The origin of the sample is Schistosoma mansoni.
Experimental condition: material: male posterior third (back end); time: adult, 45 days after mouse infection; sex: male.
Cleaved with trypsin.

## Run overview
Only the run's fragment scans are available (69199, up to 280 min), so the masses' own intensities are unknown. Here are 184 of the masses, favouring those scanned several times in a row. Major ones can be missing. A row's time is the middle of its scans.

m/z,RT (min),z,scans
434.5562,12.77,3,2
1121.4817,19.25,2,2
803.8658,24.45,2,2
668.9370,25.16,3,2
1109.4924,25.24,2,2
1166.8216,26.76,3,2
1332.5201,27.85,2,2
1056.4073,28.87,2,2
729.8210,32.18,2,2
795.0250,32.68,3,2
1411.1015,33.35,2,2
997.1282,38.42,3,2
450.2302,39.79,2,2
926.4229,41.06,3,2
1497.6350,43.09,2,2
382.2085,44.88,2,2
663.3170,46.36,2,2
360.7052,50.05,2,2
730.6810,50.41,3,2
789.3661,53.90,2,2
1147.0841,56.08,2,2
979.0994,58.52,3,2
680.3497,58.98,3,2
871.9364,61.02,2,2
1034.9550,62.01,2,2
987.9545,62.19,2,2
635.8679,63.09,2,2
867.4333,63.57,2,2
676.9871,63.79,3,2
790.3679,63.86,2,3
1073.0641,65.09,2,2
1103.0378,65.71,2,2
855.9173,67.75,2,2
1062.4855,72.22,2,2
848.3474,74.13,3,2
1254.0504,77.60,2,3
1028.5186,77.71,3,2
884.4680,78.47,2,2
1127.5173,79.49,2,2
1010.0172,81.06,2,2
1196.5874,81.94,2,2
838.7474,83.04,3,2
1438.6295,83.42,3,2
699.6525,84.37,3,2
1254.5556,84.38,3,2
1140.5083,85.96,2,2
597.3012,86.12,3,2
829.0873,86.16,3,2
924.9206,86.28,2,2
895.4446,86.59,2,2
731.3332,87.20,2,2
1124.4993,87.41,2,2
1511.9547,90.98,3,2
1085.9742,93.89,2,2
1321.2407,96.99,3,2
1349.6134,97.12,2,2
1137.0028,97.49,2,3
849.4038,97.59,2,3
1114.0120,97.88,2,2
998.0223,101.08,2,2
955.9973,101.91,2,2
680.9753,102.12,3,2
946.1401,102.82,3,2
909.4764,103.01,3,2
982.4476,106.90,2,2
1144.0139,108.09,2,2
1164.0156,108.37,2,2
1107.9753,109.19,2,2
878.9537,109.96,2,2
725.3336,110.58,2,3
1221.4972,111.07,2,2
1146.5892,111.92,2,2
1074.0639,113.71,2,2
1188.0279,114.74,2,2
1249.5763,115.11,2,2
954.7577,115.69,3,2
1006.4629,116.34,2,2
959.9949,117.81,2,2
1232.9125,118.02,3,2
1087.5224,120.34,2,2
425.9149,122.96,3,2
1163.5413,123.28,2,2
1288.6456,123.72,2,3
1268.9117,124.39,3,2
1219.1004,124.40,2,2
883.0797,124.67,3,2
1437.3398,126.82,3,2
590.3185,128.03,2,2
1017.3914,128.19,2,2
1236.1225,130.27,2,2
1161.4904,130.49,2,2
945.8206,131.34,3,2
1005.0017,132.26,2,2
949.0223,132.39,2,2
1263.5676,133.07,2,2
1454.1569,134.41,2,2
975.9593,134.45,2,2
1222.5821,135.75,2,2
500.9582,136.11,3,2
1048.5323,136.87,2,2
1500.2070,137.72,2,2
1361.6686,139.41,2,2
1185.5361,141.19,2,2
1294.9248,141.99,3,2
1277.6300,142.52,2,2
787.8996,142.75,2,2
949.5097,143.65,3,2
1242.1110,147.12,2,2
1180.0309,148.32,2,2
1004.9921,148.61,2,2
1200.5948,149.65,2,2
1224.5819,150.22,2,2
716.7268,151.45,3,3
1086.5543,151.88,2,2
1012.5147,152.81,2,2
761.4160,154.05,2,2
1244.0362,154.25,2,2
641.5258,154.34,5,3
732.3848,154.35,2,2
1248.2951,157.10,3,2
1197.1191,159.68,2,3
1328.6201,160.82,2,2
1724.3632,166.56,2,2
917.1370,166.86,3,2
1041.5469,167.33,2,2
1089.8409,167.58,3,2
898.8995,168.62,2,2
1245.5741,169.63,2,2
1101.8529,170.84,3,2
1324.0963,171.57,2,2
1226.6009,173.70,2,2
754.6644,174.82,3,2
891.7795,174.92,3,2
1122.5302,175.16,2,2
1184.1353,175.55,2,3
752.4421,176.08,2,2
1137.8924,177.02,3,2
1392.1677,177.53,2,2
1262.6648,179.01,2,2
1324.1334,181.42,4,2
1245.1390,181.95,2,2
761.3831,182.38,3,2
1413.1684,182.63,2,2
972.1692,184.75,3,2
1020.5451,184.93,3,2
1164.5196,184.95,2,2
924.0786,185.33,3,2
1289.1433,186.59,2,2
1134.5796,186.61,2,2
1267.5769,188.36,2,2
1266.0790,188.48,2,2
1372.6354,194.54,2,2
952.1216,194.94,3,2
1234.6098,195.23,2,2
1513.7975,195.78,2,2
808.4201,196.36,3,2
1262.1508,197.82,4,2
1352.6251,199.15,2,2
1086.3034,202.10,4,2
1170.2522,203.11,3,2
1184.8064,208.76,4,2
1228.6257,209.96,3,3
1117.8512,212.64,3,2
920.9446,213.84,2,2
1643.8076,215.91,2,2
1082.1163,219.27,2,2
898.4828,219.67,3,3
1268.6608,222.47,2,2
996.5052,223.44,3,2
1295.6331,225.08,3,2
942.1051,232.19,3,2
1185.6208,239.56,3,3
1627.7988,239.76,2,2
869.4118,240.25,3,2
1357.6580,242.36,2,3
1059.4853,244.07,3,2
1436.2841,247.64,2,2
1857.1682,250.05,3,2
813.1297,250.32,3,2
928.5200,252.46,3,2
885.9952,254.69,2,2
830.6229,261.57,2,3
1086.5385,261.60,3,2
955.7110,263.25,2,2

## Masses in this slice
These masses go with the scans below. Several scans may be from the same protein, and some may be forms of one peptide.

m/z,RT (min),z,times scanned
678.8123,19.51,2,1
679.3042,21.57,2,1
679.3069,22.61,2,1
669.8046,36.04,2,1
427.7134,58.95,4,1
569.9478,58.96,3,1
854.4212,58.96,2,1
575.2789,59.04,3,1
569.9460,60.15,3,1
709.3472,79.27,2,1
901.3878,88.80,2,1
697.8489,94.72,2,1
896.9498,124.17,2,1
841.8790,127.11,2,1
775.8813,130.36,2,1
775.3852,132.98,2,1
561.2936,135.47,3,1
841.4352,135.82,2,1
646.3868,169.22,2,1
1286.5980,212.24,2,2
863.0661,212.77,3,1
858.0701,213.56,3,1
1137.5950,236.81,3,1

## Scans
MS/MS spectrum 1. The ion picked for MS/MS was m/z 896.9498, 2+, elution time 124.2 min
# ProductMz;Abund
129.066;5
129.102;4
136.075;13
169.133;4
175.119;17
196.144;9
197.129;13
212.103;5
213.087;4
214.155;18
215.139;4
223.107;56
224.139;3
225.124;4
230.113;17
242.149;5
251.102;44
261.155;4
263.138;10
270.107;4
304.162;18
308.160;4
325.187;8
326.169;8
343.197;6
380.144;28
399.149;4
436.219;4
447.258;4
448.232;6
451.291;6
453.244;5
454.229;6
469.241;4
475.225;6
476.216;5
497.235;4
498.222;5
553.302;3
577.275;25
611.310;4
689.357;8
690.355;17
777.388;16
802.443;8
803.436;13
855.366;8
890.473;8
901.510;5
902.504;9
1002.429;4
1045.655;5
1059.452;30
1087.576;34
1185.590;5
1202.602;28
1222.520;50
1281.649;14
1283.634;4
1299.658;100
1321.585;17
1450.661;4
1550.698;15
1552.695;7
Plausible peptides:
  QGTSSRQLASSGVC(+57.02)LNK (possible, 50%)
  QTGSSRQLASSGVC(+57.02)LNK (unlikely, 5%)
Protein: Piezo-type mechanosensitive ion channel component (A0A3Q0KMS3), if the peptide is right
Ions assigned under the best match: {"y6": 690.355, "y7": 777.388, "y1-H2O": 129.102, "y2": 261.155, "b3-NH3": 270.107}

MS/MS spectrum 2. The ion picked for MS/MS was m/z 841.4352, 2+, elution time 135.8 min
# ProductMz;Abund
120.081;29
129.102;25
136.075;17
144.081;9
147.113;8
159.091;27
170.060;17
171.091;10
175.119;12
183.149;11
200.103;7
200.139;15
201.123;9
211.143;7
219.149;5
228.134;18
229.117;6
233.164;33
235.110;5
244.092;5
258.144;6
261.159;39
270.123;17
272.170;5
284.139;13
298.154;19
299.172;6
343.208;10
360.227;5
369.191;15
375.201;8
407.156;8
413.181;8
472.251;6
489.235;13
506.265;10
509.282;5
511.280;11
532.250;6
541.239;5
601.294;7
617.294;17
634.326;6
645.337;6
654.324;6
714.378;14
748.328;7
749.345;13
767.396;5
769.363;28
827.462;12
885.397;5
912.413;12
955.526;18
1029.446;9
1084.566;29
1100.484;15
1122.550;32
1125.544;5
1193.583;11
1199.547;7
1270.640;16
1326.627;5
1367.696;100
Plausible peptides:
  WKPWEQLIEEAPR (confident, 99%)
Protein: Putative f1 (G4V672)
Ions assigned: {"y11": 1367.696, "y9": 1084.566, "W immonium": 159.091, "b2-NH3": 298.154, "y8": 955.526, "y10": 1270.640, "y6": 714.378, "y1": 175.119, "y7": 827.462, "y3": 343.208, "internal PWE": 413.181, "y5": 601.294, "y4": 472.251, "internal PWEQL": 654.324, "y2": 272.170, "internal PWEQ": 541.239}

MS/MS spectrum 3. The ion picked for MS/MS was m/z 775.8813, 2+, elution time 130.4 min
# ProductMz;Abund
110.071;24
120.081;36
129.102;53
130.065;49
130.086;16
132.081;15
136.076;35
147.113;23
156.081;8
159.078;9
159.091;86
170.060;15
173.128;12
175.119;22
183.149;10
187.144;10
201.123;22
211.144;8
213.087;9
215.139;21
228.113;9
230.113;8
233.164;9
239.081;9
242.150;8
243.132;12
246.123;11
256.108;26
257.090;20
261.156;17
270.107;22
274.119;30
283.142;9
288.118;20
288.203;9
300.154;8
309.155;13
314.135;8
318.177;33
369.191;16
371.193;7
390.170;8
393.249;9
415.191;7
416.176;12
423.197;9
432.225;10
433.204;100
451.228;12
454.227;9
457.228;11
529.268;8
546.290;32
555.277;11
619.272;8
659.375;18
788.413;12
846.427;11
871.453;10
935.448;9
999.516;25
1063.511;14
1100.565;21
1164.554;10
Plausible peptides:
  WSLTGAM(+15.99)ELLN(+0.98)GNK (confident, 98%)
Protein: Serpin, putative (G4LYU6)
Ions assigned: {"y4": 433.204, "W immonium": 159.091, "y1-H2O": 129.102, "y3": 318.177, "y5": 546.290, "b2": 274.119, "b2-H2O": 256.108, "y10-CH4SO": 999.516, "y1": 147.113, "internal SL": 201.123, "internal LT": 215.139, "y11-CH4SO": 1100.565, "y6": 659.375, "y2": 261.156, "b3-H2O": 369.191, "y1-NH3": 130.086, "y10": 1063.511, "y4-NH3": 416.176, "y7": 788.413, "internal SL-CO": 173.128, "internal EL": 243.132, "a2": 246.123, "y8-CH4SO": 871.453, "y11": 1164.554, "internal LT-CO": 187.144, "internal TG": 159.078, "y8": 935.448, "internal TGA": 230.113, "internal M(+15.99)EL": 390.170, "y5-NH3": 529.268, "y4-H2O": 415.191}

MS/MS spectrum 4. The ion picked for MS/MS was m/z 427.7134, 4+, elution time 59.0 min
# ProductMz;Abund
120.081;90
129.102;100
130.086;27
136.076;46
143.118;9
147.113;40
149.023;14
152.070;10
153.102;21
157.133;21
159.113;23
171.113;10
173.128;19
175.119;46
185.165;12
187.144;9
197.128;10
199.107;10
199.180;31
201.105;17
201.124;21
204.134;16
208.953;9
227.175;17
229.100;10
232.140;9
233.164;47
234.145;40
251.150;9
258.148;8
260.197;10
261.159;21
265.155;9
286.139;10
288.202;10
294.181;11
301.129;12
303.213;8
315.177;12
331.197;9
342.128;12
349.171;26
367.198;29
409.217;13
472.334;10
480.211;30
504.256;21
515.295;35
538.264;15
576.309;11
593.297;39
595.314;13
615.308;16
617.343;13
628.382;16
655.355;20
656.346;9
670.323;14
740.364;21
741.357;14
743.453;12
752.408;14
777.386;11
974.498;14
Plausible peptides:
  VPMMM(+15.99)KEEVLHYGK (unlikely, 35%)
  VPMM(+15.99)MKEEVLHYGK (unlikely, 35%)
  VPM(+15.99)MMKEEVLHYGK (unlikely, 30%)
Protein: Serpin, putative (G4LYU6)
Ions assigned under the best match: {"y1-H2O": 129.102, "Y immonium": 136.076, "y1": 147.113, "y3": 367.198, "y1-NH3": 130.086, "y4": 504.256, "y2": 204.134, "y8": 974.498, "y5": 617.343, "b2": 197.128}

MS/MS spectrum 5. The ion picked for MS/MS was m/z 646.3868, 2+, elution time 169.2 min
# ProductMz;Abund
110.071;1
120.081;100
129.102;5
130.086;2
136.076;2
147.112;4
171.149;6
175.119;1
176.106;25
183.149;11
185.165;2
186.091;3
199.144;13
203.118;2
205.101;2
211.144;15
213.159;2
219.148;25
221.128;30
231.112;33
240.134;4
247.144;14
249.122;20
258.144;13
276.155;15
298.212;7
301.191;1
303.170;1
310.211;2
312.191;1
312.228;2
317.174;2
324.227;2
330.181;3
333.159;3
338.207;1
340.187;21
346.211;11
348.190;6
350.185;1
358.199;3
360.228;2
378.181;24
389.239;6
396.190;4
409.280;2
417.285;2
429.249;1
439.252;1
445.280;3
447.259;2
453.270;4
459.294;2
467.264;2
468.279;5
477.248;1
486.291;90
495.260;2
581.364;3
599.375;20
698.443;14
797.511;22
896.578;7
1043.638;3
Plausible peptides:
  FTFVVVLPLEK (confident, 99%)
Protein: Serpin, putative (G4LYU6)
Ions assigned: {"F immonium": 120.081, "y4": 486.291, "b2-H2O": 231.112, "a2": 221.128, "internal FV-CO": 219.148, "b3-H2O": 378.181, "y7": 797.511, "internal PLE": 340.187, "y5": 599.375, "b2": 249.122, "y2": 276.155, "internal LP": 211.144, "internal FV": 247.144, "y6": 698.443, "internal VV": 199.144, "y2-H2O": 258.144, "internal LP-CO": 183.149, "internal FVV": 346.211, "internal VVV": 298.212, "y8": 896.578, "internal VV-CO": 171.149, "internal TFV": 348.190, "y3": 389.239, "y4-H2O": 468.279, "y1-H2O": 129.102, "internal LPLE": 453.270, "b3": 396.190, "y1": 147.112, "internal FVVV": 445.280, "y9": 1043.638, "internal TFV-H2O": 330.181, "y5-H2O": 581.364, "b4": 495.260, "internal VLP": 310.211, "internal TFVV": 447.259, "a4": 467.264, "internal VVL": 312.228, "internal VVLP": 409.280, "y1-NH3": 130.086, "internal VL": 213.159, "internal VL-CO": 185.165, "internal LPL": 324.227, "b4-H2O": 477.248}

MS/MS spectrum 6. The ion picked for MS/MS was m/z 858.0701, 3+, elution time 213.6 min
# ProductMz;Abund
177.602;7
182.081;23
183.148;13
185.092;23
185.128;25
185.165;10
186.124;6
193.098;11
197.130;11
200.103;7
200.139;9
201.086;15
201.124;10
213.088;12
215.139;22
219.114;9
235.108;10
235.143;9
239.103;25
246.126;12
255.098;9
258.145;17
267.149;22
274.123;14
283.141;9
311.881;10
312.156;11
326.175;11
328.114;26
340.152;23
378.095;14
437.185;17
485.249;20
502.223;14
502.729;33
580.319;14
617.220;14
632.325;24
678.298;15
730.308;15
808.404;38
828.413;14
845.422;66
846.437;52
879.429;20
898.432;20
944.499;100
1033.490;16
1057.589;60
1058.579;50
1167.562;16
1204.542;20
Plausible peptides:
  FFM(+15.99)DDIPDDTGMILVNVFYFR selected as M+1 (possible, 40%)
  FFMDDIPDDTGM(+15.99)ILVNVFYFR selected as M+1 (possible, 40%)
  FFMDDIP(+15.99)DDTGMILVNVFYFR selected as M+1 (unlikely, 10%)
Protein: Serpin, putative (G4LYU6)
Ions assigned under the best match: {"y7": 944.499, "y6": 845.422, "y8": 1057.589, "internal PDD": 328.114, "y4": 632.325, "a2": 267.149, "y3": 485.249, "internal M(+15.99)DD": 378.095, "internal PDDTGM": 617.220, "y6-NH3": 828.413}

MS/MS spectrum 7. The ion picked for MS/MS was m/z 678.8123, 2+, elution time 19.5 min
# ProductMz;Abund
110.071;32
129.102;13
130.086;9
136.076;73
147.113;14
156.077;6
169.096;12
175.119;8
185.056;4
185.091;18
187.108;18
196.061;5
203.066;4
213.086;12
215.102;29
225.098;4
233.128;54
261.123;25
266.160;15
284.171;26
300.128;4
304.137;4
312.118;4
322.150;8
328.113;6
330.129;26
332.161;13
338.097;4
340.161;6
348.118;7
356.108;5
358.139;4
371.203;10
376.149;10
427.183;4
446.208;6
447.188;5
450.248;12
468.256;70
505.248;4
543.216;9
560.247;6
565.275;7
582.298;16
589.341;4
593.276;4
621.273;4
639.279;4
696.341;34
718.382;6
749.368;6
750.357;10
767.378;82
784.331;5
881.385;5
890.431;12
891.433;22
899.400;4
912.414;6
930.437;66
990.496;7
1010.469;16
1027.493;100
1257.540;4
Plausible peptides:
  VDDPYANNPSHK (confident, 99%)
Protein: Serpin, putative (G4LYU6)
Ions assigned: {"y9": 1027.493, "y7": 767.378, "Y immonium": 136.076, "y4": 468.256, "y8": 930.437, "internal PY-CO": 233.128, "y6": 696.341, "H immonium": 110.071, "b2": 215.102, "b3": 330.129, "y2": 284.171, "internal PY": 261.123, "a2": 187.108, "internal PS": 185.091, "y9-NH3": 1010.469, "y5": 582.298, "y2-H2O": 266.160, "y1": 147.113, "internal PYA": 332.161, "y1-H2O": 129.102, "y4-H2O": 450.248, "internal DP": 213.086, "y7-NH3": 750.357, "internal DPY": 376.149, "y3": 371.203, "y1-NH3": 130.086, "internal PSH": 322.150, "y5-NH3": 565.275, "y7-H2O": 749.368, "y6-NH3²⁺": 340.161, "internal PYANN": 560.247, "internal DDP": 328.113, "internal DPYA": 447.188, "y11": 1257.540, "internal PSH-H2O": 304.137, "internal SH": 225.098, "y9-H2O²⁺": 505.248, "b3-H2O": 312.118, "b4": 427.183, "internal ANN": 300.128}

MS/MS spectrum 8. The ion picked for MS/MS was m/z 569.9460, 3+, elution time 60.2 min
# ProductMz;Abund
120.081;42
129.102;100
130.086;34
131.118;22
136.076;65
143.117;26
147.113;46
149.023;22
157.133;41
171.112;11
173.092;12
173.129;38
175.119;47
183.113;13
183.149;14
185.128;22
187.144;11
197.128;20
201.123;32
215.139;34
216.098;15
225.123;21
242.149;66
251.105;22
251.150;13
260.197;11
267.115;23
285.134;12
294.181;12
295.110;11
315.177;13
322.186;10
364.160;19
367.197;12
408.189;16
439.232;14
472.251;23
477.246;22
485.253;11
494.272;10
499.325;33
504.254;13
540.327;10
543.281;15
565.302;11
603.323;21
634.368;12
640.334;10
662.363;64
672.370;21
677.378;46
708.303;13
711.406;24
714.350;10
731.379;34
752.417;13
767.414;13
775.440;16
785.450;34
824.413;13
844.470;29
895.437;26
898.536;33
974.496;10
Plausible peptides:
  VPMMM(+15.99)KEEVLHYGK (unlikely, 30%)
  VPMM(+15.99)MKEEVLHYGK (unlikely, 30%)
  VPM(+15.99)MMKEEVLHYGK (unlikely, 25%)
Protein: Serpin, putative (G4LYU6)
Ions assigned under the best match: {"y1-H2O": 129.102, "Y immonium": 136.076, "y1": 147.113, "y1-NH3": 130.086, "b2": 197.128, "y9-NH3²⁺": 543.281, "y4": 504.254, "y3": 367.197, "y8": 974.496}

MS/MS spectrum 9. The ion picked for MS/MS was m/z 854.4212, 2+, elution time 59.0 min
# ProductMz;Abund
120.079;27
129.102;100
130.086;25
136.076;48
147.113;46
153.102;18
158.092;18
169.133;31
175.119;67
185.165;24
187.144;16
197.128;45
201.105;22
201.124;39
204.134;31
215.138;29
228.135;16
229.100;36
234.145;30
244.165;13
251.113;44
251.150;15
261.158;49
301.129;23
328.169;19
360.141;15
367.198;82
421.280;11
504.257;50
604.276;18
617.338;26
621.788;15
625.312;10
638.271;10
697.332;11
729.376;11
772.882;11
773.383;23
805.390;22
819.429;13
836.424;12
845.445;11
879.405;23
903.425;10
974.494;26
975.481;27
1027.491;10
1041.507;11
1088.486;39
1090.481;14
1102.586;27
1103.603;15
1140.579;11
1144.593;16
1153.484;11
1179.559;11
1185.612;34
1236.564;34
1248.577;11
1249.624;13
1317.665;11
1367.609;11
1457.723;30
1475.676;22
Plausible peptides:
  VPMMM(+15.99)KEEVLHYGK (probable, 90%)
Protein: Serpin, putative (G4LYU6)
Ions assigned: {"y1-H2O": 129.102, "y3": 367.198, "y4": 504.257, "Y immonium": 136.076, "y1": 147.113, "b2": 197.128, "y2": 204.134, "a2": 169.133, "y9": 1102.586, "y5": 617.338, "y8": 974.494, "y1-NH3": 130.086, "b3": 328.169, "internal PMM": 360.141, "y10": 1249.624, "y7": 845.445, "b10-CH4SO": 1140.579, "y10²⁺": 625.312, "b9-CH4SO": 1027.491}

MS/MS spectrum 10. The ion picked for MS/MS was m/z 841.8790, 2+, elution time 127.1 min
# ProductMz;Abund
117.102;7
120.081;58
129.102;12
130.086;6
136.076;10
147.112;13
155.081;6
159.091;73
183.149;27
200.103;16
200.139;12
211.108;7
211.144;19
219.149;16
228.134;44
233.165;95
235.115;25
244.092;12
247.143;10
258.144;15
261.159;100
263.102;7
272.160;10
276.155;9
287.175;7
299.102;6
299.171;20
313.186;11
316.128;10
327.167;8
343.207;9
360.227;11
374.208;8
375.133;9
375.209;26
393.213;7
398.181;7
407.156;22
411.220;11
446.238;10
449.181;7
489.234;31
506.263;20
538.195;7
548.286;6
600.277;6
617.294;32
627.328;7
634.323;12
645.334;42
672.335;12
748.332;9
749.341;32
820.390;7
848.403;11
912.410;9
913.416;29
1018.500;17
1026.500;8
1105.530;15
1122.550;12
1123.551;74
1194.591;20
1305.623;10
Plausible peptides:
  DFWESPFEPHYTK (confident, 99%)
Protein: Serpin, putative (G4LYU6)
Ions assigned: {"W immonium": 159.091, "F immonium": 120.081, "y5": 645.334, "y8": 1018.500, "y9": 1105.530, "y1": 147.112, "y1-H2O": 129.102, "y3": 411.220, "Y immonium": 136.076, "b2": 263.102, "b3": 449.181, "internal PHY": 398.181, "y5-H2O": 627.328, "y3-H2O": 393.213, "y1-NH3": 130.086, "y4": 548.286}
Probably mixed in: IFVQAPIYDQMVEK/2 at m/z 840.93, with b2 261.159, y2 276.155, b3 360.227, y4 506.263, y5 634.323, y7 912.410, y9 1122.550

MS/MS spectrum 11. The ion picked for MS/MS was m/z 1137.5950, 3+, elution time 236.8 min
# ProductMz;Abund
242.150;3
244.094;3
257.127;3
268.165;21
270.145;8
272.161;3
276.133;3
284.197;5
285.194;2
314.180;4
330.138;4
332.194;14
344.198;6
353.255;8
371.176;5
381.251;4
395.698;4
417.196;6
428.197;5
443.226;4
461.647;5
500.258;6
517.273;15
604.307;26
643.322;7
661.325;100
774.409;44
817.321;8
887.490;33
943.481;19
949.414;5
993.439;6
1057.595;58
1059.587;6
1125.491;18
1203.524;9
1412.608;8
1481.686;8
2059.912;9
Plausible peptides:
  STVEFGQDNFLTC(+57.02)PLGILFTLGILLGSGGAQGK (probable, 90%)
Protein: Serpin, putative (G4LYU6)
Ions assigned: {"y8": 661.325, "y12": 1057.595, "y9": 774.409, "y10": 887.490, "y7": 604.307, "internal PLG": 268.165, "b10": 1125.491, "y6": 517.273, "y3": 332.194, "b3-H2O": 270.145, "y8-H2O": 643.322, "b4": 417.196, "internal C(+57.02)PLG": 428.197, "internal LGI": 284.197, "internal C(+57.02)PL": 371.176, "internal PLGI": 381.251, "y5-NH3": 443.226, "y3-H2O": 314.180, "internal QD": 244.094, "internal TLG": 272.161}

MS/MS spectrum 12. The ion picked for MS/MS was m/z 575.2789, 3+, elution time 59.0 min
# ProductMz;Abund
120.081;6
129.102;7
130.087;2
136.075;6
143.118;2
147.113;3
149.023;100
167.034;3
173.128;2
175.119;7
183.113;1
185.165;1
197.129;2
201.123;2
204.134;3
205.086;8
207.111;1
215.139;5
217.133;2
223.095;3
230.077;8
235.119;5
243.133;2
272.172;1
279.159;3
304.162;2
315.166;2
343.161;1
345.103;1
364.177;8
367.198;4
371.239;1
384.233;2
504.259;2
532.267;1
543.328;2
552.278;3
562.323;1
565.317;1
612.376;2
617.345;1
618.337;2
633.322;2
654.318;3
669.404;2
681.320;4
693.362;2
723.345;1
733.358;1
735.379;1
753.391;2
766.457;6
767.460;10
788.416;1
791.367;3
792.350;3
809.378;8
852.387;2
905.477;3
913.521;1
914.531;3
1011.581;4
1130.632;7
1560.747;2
Plausible peptides:
  VPMM(+15.99)M(+15.99)KEEVLHYGK (unlikely, 35%)
  VPM(+15.99)MM(+15.99)KEEVLHYGK (unlikely, 30%)
  VPM(+15.99)M(+15.99)MKEEVLHYGK (unlikely, 20%)
Protein: Serpin, putative (G4LYU6)
Ions assigned under the best match: {"y1-H2O": 129.102, "Y immonium": 136.075, "y3": 367.198, "y1": 147.113, "y2": 204.134, "y4": 504.259, "y13-CH4SO": 1560.747, "y1-NH3": 130.087, "b2": 197.129, "y5": 617.345}

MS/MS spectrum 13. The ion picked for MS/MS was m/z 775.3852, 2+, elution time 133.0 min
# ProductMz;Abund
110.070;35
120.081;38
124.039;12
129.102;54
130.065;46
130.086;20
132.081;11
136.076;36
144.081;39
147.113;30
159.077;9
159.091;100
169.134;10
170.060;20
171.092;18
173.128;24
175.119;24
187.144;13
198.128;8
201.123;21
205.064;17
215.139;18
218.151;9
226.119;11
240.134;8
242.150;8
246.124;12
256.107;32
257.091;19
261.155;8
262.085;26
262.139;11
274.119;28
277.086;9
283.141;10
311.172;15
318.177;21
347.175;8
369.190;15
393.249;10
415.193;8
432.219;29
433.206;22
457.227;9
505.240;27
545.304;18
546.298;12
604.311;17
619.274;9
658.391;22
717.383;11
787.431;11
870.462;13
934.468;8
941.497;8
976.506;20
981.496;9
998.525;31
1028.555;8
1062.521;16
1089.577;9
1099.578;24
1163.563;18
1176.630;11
Against scan 3, the neutral mass is about 0.99 Da lighter. The peaks in common include that scan's b2, y1, y2 and y3. Shifted by that mass: that scan's y4 to 432.219, y5 to 545.304, y6 to 658.391, y7 to 787.431, y8 to 934.468.
Plausible peptides:
  WSLTGAM(+15.99)ELLNGNK (confident, 99%)
Protein: Serpin, putative (G4LYU6)
Ions assigned: {"W immonium": 159.091, "y1-H2O": 129.102, "b2-H2O": 256.107, "y10-CH4SO": 998.525, "y1": 147.113, "y4": 432.219, "b2": 274.119, "y11-CH4SO": 1099.578, "y6": 658.391, "y3": 318.177, "y1-NH3": 130.086, "y11": 1163.563, "y5": 545.304, "y10": 1062.521, "b3-H2O": 369.190, "y8-CH4SO": 870.462, "a2": 246.124, "y7": 787.431, "y4-NH3": 415.193, "y8": 934.468, "y2": 261.155}

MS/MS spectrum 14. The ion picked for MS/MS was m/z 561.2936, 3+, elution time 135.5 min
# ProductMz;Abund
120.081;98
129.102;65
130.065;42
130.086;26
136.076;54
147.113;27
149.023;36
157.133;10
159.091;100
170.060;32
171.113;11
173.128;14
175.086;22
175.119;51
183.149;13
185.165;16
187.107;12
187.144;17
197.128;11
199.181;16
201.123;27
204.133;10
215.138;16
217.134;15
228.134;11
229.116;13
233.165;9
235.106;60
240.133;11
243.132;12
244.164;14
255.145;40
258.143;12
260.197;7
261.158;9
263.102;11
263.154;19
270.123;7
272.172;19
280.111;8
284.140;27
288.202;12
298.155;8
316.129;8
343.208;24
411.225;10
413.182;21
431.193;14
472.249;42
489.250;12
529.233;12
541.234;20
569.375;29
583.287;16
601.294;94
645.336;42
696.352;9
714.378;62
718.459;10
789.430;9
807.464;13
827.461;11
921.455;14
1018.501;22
Same neutral mass as scan 2, at another charge and at about the same time. Recurring here: that scan's y1, y2, y3, y4, y5, y6 and y7.
Plausible peptides:
  WKPWEQLIEEAPR (confident, 99%)
Protein: Putative f1 (G4V672)
Ions assigned: {"W immonium": 159.091, "y5": 601.294, "y6": 714.378, "y1": 175.119, "y4": 472.249, "y2-NH3": 255.145, "y3": 343.208, "internal PWE": 413.182, "y2": 272.172, "y5-H2O": 583.287, "y7": 827.461, "b2-NH3": 298.155}

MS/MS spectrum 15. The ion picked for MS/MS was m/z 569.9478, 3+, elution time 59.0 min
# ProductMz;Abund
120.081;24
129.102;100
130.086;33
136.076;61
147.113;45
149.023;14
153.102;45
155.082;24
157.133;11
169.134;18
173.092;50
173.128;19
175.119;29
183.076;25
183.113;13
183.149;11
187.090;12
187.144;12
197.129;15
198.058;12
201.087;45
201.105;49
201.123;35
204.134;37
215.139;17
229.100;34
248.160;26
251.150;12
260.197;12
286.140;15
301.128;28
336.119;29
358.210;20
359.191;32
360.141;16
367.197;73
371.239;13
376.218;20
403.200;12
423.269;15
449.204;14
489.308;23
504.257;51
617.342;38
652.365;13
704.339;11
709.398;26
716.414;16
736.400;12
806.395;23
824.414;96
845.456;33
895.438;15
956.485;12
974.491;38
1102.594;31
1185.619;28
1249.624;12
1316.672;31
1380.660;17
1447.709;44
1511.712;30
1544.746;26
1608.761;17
Same neutral mass as scan 9, at another charge and at about the same time. Shared peaks include scan 9's y2, y3, y4, y5, y7, y8, y9 and y10.
Plausible peptides:
  VPMMM(+15.99)KEEVLHYGK (likely, 65%)
  VPMM(+15.99)MKEEVLHYGK (unlikely, 20%)
  VPM(+15.99)MMKEEVLHYGK (unlikely, 15%)
Protein: Serpin, putative (G4LYU6)
Ions assigned under the best match: {"y1-H2O": 129.102, "y3": 367.197, "Y immonium": 136.076, "y4": 504.257, "y1": 147.113, "y12-CH4SO": 1447.709, "y8": 974.491, "y5": 617.342, "y2": 204.134, "y7": 845.456, "y1-NH3": 130.086, "y11-CH4SO": 1316.672, "y9": 1102.594, "y12": 1511.712, "a2": 169.134, "y11": 1380.660, "y13": 1608.761, "y6": 716.414, "internal PMM": 360.141, "b2": 197.129, "y10": 1249.624, "y8-H2O": 956.485}

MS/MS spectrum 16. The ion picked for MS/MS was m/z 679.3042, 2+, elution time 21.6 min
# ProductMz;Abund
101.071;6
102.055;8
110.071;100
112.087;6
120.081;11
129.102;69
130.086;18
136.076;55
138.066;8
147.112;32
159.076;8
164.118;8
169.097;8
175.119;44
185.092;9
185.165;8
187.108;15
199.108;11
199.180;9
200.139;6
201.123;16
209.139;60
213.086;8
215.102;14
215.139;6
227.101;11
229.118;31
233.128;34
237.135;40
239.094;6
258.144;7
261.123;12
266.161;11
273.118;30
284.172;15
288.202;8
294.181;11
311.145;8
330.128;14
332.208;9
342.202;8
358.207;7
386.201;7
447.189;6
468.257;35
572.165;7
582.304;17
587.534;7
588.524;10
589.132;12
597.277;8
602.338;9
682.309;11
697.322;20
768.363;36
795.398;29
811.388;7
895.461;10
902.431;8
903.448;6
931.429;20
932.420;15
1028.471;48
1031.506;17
Compared with scan 7, the neutral mass is about 0.98 Da heavier. The peaks in common include scan 7's b2, b3, y1, y2, y4 and y5. Shifted by that mass: that scan's y6 to 697.322, y7 to 768.363, y8 to 931.429, y9 to 1028.471.
Plausible peptides:
  VDDPYAN(+0.98)NPSHK (probable, 85%)
  VDDPYANN(+0.98)PSHK (unlikely, 10%)
Protein: Serpin, putative (G4LYU6)
Ions assigned under the best match: {"H immonium": 110.071, "y1-H2O": 129.102, "Y immonium": 136.076, "y9": 1028.471, "y7": 768.363, "y4": 468.257, "y1": 147.112, "y8": 931.429, "y6": 697.322, "y1-NH3": 130.086, "y5": 582.304, "y2": 284.172, "a2": 187.108, "b2": 215.102, "b3": 330.128, "y2-H2O": 266.161, "internal DPYA": 447.189}

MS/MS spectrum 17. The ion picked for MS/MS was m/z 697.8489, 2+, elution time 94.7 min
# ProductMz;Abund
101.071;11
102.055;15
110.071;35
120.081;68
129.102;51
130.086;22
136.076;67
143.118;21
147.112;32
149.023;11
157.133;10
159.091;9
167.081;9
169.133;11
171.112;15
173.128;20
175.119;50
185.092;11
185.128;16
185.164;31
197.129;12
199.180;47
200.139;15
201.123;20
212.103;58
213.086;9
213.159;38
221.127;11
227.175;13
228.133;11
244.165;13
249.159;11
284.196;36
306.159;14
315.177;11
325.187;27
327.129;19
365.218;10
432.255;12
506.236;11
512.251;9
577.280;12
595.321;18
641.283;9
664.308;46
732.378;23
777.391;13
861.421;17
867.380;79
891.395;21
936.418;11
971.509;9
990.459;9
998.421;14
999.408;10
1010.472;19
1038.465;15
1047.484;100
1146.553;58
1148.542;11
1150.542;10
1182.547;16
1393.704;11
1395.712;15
Plausible peptides:
  VLALMPEESSYR (confident, 99%)
Protein: Putative f1 (G4V672)
Ions assigned: {"y7": 867.380, "Y immonium": 136.076, "y1": 175.119, "b2": 213.159, "b3": 284.196, "a2": 185.164, "y10": 1182.547, "E immonium": 102.055, "y8": 998.421, "y5": 641.283, "y4": 512.251}

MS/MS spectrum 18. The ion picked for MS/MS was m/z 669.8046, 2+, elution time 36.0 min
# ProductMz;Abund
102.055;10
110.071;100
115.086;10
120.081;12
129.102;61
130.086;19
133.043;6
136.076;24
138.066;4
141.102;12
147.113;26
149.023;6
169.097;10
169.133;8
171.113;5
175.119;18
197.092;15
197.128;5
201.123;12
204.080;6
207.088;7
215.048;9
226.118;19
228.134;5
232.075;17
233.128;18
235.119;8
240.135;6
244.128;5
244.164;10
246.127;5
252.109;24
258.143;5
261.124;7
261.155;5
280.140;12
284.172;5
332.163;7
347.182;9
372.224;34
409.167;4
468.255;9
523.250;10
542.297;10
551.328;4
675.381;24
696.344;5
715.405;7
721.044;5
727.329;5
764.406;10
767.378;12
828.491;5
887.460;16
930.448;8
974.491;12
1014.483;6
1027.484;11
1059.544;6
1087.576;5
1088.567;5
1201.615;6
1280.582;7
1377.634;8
Relative to scan 7, the neutral mass is about 18.02 Da lighter. Recurring here: scan 7's y1, y2, y4, y6, y7 and y8. Shifted by that mass: that scan's b2 to 197.092, b4 to 409.167.
Plausible peptides:
  VD(-18.01)DPYANNPSHK (probable, 85%)
Protein: Serpin, putative (G4LYU6)
Ions assigned: {"H immonium": 110.071, "y1-H2O": 129.102, "y1": 147.113, "Y immonium": 136.076, "y1-NH3": 130.086, "b2": 197.092, "y7": 767.378, "a2": 169.097, "y4": 468.255, "y8": 930.448, "internal PYA": 332.163, "y2": 284.172, "y6": 696.344, "b4": 409.167}

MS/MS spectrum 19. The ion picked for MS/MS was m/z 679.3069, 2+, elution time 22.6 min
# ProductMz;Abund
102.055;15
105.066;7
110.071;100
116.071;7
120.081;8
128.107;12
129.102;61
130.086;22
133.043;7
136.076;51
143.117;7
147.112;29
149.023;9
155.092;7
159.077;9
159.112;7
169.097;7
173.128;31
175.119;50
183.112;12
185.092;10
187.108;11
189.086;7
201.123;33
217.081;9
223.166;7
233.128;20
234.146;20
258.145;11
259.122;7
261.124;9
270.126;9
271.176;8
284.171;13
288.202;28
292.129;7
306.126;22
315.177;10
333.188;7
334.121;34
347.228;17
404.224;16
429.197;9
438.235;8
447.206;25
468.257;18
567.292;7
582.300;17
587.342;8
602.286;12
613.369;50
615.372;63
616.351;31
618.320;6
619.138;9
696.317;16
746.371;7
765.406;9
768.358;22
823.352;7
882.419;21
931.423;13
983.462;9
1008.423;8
The same precursor as scan 16. Recurring here: scan 16's y1, y2, y4, y5, y7 and y8.
Plausible peptides:
  VDDPYAN(+0.98)NPSHK (likely, 75%)
Protein: Serpin, putative (G4LYU6), if the peptide is right
Ions assigned: {"H immonium": 110.071, "y1-H2O": 129.102, "Y immonium": 136.076, "y1": 147.112, "y1-NH3": 130.086, "y7": 768.358, "y4": 468.257, "y5": 582.300, "y2": 284.171, "y8": 931.423, "a2": 187.108}

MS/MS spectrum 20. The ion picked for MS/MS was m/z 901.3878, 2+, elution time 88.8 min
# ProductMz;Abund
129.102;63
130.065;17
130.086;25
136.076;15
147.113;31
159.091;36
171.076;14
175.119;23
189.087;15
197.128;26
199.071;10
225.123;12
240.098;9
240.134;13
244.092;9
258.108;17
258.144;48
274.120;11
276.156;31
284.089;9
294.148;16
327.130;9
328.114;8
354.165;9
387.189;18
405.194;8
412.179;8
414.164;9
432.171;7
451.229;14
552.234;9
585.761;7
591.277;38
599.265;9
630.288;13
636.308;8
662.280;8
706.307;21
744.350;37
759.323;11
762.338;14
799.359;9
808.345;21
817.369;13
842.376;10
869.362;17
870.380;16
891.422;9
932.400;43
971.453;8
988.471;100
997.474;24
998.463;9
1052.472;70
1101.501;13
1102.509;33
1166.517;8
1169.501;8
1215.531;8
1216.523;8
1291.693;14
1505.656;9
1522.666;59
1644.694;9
Plausible peptides:
  STSSSWNPFGAQEEM(+15.99)K (probable, 90%)
Protein: Serpin, putative (G4LYU6)
Ions assigned: {"y9-CH4SO": 988.471, "y9": 1052.472, "y1-H2O": 129.102, "y7-CH4SO": 744.350, "W immonium": 159.091, "y10-CH4SO": 1102.509, "y1": 147.113, "y1-NH3": 130.086, "y7": 808.345, "b3-H2O": 258.108, "y2": 294.148, "b2": 189.087, "b2-H2O": 171.076, "internal PFGAQE": 630.288, "y8-CH4SO": 891.422, "y4": 552.234, "y5-H2O": 662.280, "y10": 1166.517, "b5-H2O": 432.171}

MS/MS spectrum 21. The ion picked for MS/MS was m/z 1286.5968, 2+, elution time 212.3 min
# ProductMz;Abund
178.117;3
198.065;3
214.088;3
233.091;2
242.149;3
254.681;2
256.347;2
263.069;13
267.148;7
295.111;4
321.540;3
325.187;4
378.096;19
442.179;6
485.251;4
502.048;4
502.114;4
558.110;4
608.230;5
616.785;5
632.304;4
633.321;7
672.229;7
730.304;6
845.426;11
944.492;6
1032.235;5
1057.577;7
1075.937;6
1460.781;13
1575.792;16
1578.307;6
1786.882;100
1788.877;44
Plausible peptides:
  FFM(+15.99)DDIPDDTGMILVNVFYFR selected as M+1 (probable, 90%)
Protein: Serpin, putative (G4LYU6)
Ions assigned: {"y15": 1786.882, "internal M(+15.99)DD": 378.096, "internal M(+15.99)D": 263.069, "y6": 845.426, "y8": 1057.577, "b5": 672.229, "a2": 267.148, "y7": 944.492, "b3": 442.179, "b5-CH4SO": 608.230, "internal FM(+15.99)": 295.111, "y3": 485.251}

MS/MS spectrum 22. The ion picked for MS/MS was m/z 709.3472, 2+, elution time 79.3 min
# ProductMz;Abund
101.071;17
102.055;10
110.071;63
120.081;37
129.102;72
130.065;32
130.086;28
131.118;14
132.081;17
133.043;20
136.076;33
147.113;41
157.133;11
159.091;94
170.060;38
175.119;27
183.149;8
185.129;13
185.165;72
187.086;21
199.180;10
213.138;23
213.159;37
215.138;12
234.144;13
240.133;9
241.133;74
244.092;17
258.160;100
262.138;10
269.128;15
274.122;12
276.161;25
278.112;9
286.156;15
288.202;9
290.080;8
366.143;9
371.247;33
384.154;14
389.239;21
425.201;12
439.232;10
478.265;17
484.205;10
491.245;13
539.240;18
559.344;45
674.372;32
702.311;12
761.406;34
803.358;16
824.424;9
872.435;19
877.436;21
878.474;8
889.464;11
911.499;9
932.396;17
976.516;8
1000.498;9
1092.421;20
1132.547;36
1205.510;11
Plausible peptides:
  WVDQQSN(+0.98)GLLEK (confident, 99%)
Protein: Serpin, putative (G4LYU6)
Ions assigned: {"a2": 258.160, "W immonium": 159.091, "y1-H2O": 129.102, "y5": 559.344, "y1": 147.113, "y10": 1132.547, "y7": 761.406, "y6": 674.372, "y1-NH3": 130.086, "y3": 389.239, "y8-NH3": 872.435, "Q immonium": 101.071, "b2": 286.156, "y8": 889.464, "E immonium": 102.055, "y9-NH3": 1000.498}

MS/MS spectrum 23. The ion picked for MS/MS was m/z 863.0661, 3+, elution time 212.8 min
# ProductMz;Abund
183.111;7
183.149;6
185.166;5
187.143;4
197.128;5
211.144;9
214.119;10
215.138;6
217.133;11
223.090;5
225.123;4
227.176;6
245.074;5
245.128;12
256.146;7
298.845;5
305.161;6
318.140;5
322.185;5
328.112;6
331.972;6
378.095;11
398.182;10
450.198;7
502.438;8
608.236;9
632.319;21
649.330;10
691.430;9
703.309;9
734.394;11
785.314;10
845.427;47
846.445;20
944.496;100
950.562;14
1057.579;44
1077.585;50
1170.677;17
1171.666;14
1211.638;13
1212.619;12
Plausible peptides:
  FFM(+15.99)DDIPDDTGM(+15.99)ILVNVFYFR (probable, 90%)
Protein: Serpin, putative (G4LYU6)
Ions assigned: {"y7": 944.496, "y6": 845.427, "y8": 1057.579, "y4": 632.319, "internal M(+15.99)DD": 378.095, "b6": 785.314, "internal VN": 214.119, "internal IP": 211.144, "b5-CH4SO": 608.236, "internal PDD": 328.112, "internal IP-CO": 183.149, "internal IL": 227.176, "y2-NH3": 305.161, "y2": 322.185}

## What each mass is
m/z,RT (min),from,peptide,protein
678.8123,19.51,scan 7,VDDPYANNPSHK,"Serpin, putative (G4LYU6)"
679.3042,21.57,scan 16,VDDPYAN(+0.98)NPSHK (site uncertain),"Serpin, putative (G4LYU6)"
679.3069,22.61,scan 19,VDDPYAN(+0.98)NPSHK (uncertain),"Serpin, putative (G4LYU6), if the peptide is right"
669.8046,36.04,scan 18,VD(-18.01)DPYANNPSHK,"Serpin, putative (G4LYU6)"
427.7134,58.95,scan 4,VPMMM(+15.99)KEEVLHYGK (site uncertain),"Serpin, putative (G4LYU6)"
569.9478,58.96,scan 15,VPMMM(+15.99)KEEVLHYGK (site uncertain),"Serpin, putative (G4LYU6)"
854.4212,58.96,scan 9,VPMMM(+15.99)KEEVLHYGK,"Serpin, putative (G4LYU6)"
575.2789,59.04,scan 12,VPMM(+15.99)M(+15.99)KEEVLHYGK (site uncertain),"Serpin, putative (G4LYU6)"
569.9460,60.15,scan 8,VPMMM(+15.99)KEEVLHYGK (site uncertain),"Serpin, putative (G4LYU6)"
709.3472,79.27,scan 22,WVDQQSN(+0.98)GLLEK,"Serpin, putative (G4LYU6)"
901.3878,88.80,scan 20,STSSSWNPFGAQEEM(+15.99)K,"Serpin, putative (G4LYU6)"
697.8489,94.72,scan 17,VLALMPEESSYR,Putative f1 (G4V672)
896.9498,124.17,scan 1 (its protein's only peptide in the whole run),QGTSSRQLASSGVC(+57.02)LNK (uncertain),"Piezo-type mechanosensitive ion channel component (A0A3Q0KMS3), if the peptide is right (rests on one peptide)"
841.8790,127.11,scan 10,DFWESPFEPHYTK,"Serpin, putative (G4LYU6)"
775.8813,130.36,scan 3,WSLTGAM(+15.99)ELLN(+0.98)GNK,"Serpin, putative (G4LYU6)"
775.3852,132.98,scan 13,WSLTGAM(+15.99)ELLNGNK,"Serpin, putative (G4LYU6)"
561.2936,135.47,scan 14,WKPWEQLIEEAPR,Putative f1 (G4V672)
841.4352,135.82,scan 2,WKPWEQLIEEAPR,Putative f1 (G4V672)
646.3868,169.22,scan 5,FTFVVVLPLEK,"Serpin, putative (G4LYU6)"
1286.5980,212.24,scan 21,FFM(+15.99)DDIPDDTGMILVNVFYFR selected as M+1,"Serpin, putative (G4LYU6)"
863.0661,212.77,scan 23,FFM(+15.99)DDIPDDTGM(+15.99)ILVNVFYFR,"Serpin, putative (G4LYU6)"
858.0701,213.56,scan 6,FFM(+15.99)DDIPDDTGMILVNVFYFR selected as M+1 (site uncertain),"Serpin, putative (G4LYU6)"
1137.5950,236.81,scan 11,STVEFGQDNFLTC(+57.02)PLGILFTLGILLGSGGAQGK,"Serpin, putative (G4LYU6)"

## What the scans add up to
- Scans 2, 14 and 17: 2 peptides of Putative f1 (G4V672). These scans cover residues 33-44 and 96-108 of its 115 residues.
- Scans 3, 4, 5, 6, 7, 8, 9, 10, 11, 12, 13, 15, 16, 18, 20, 21, 22 and 23: 9 peptides of Serpin, putative (G4LYU6). These scans cover residues 9-20, 30-62, 75-90, 163-208, 222-235 and 253-277 of its 406 residues. Scan 19 may belong here too.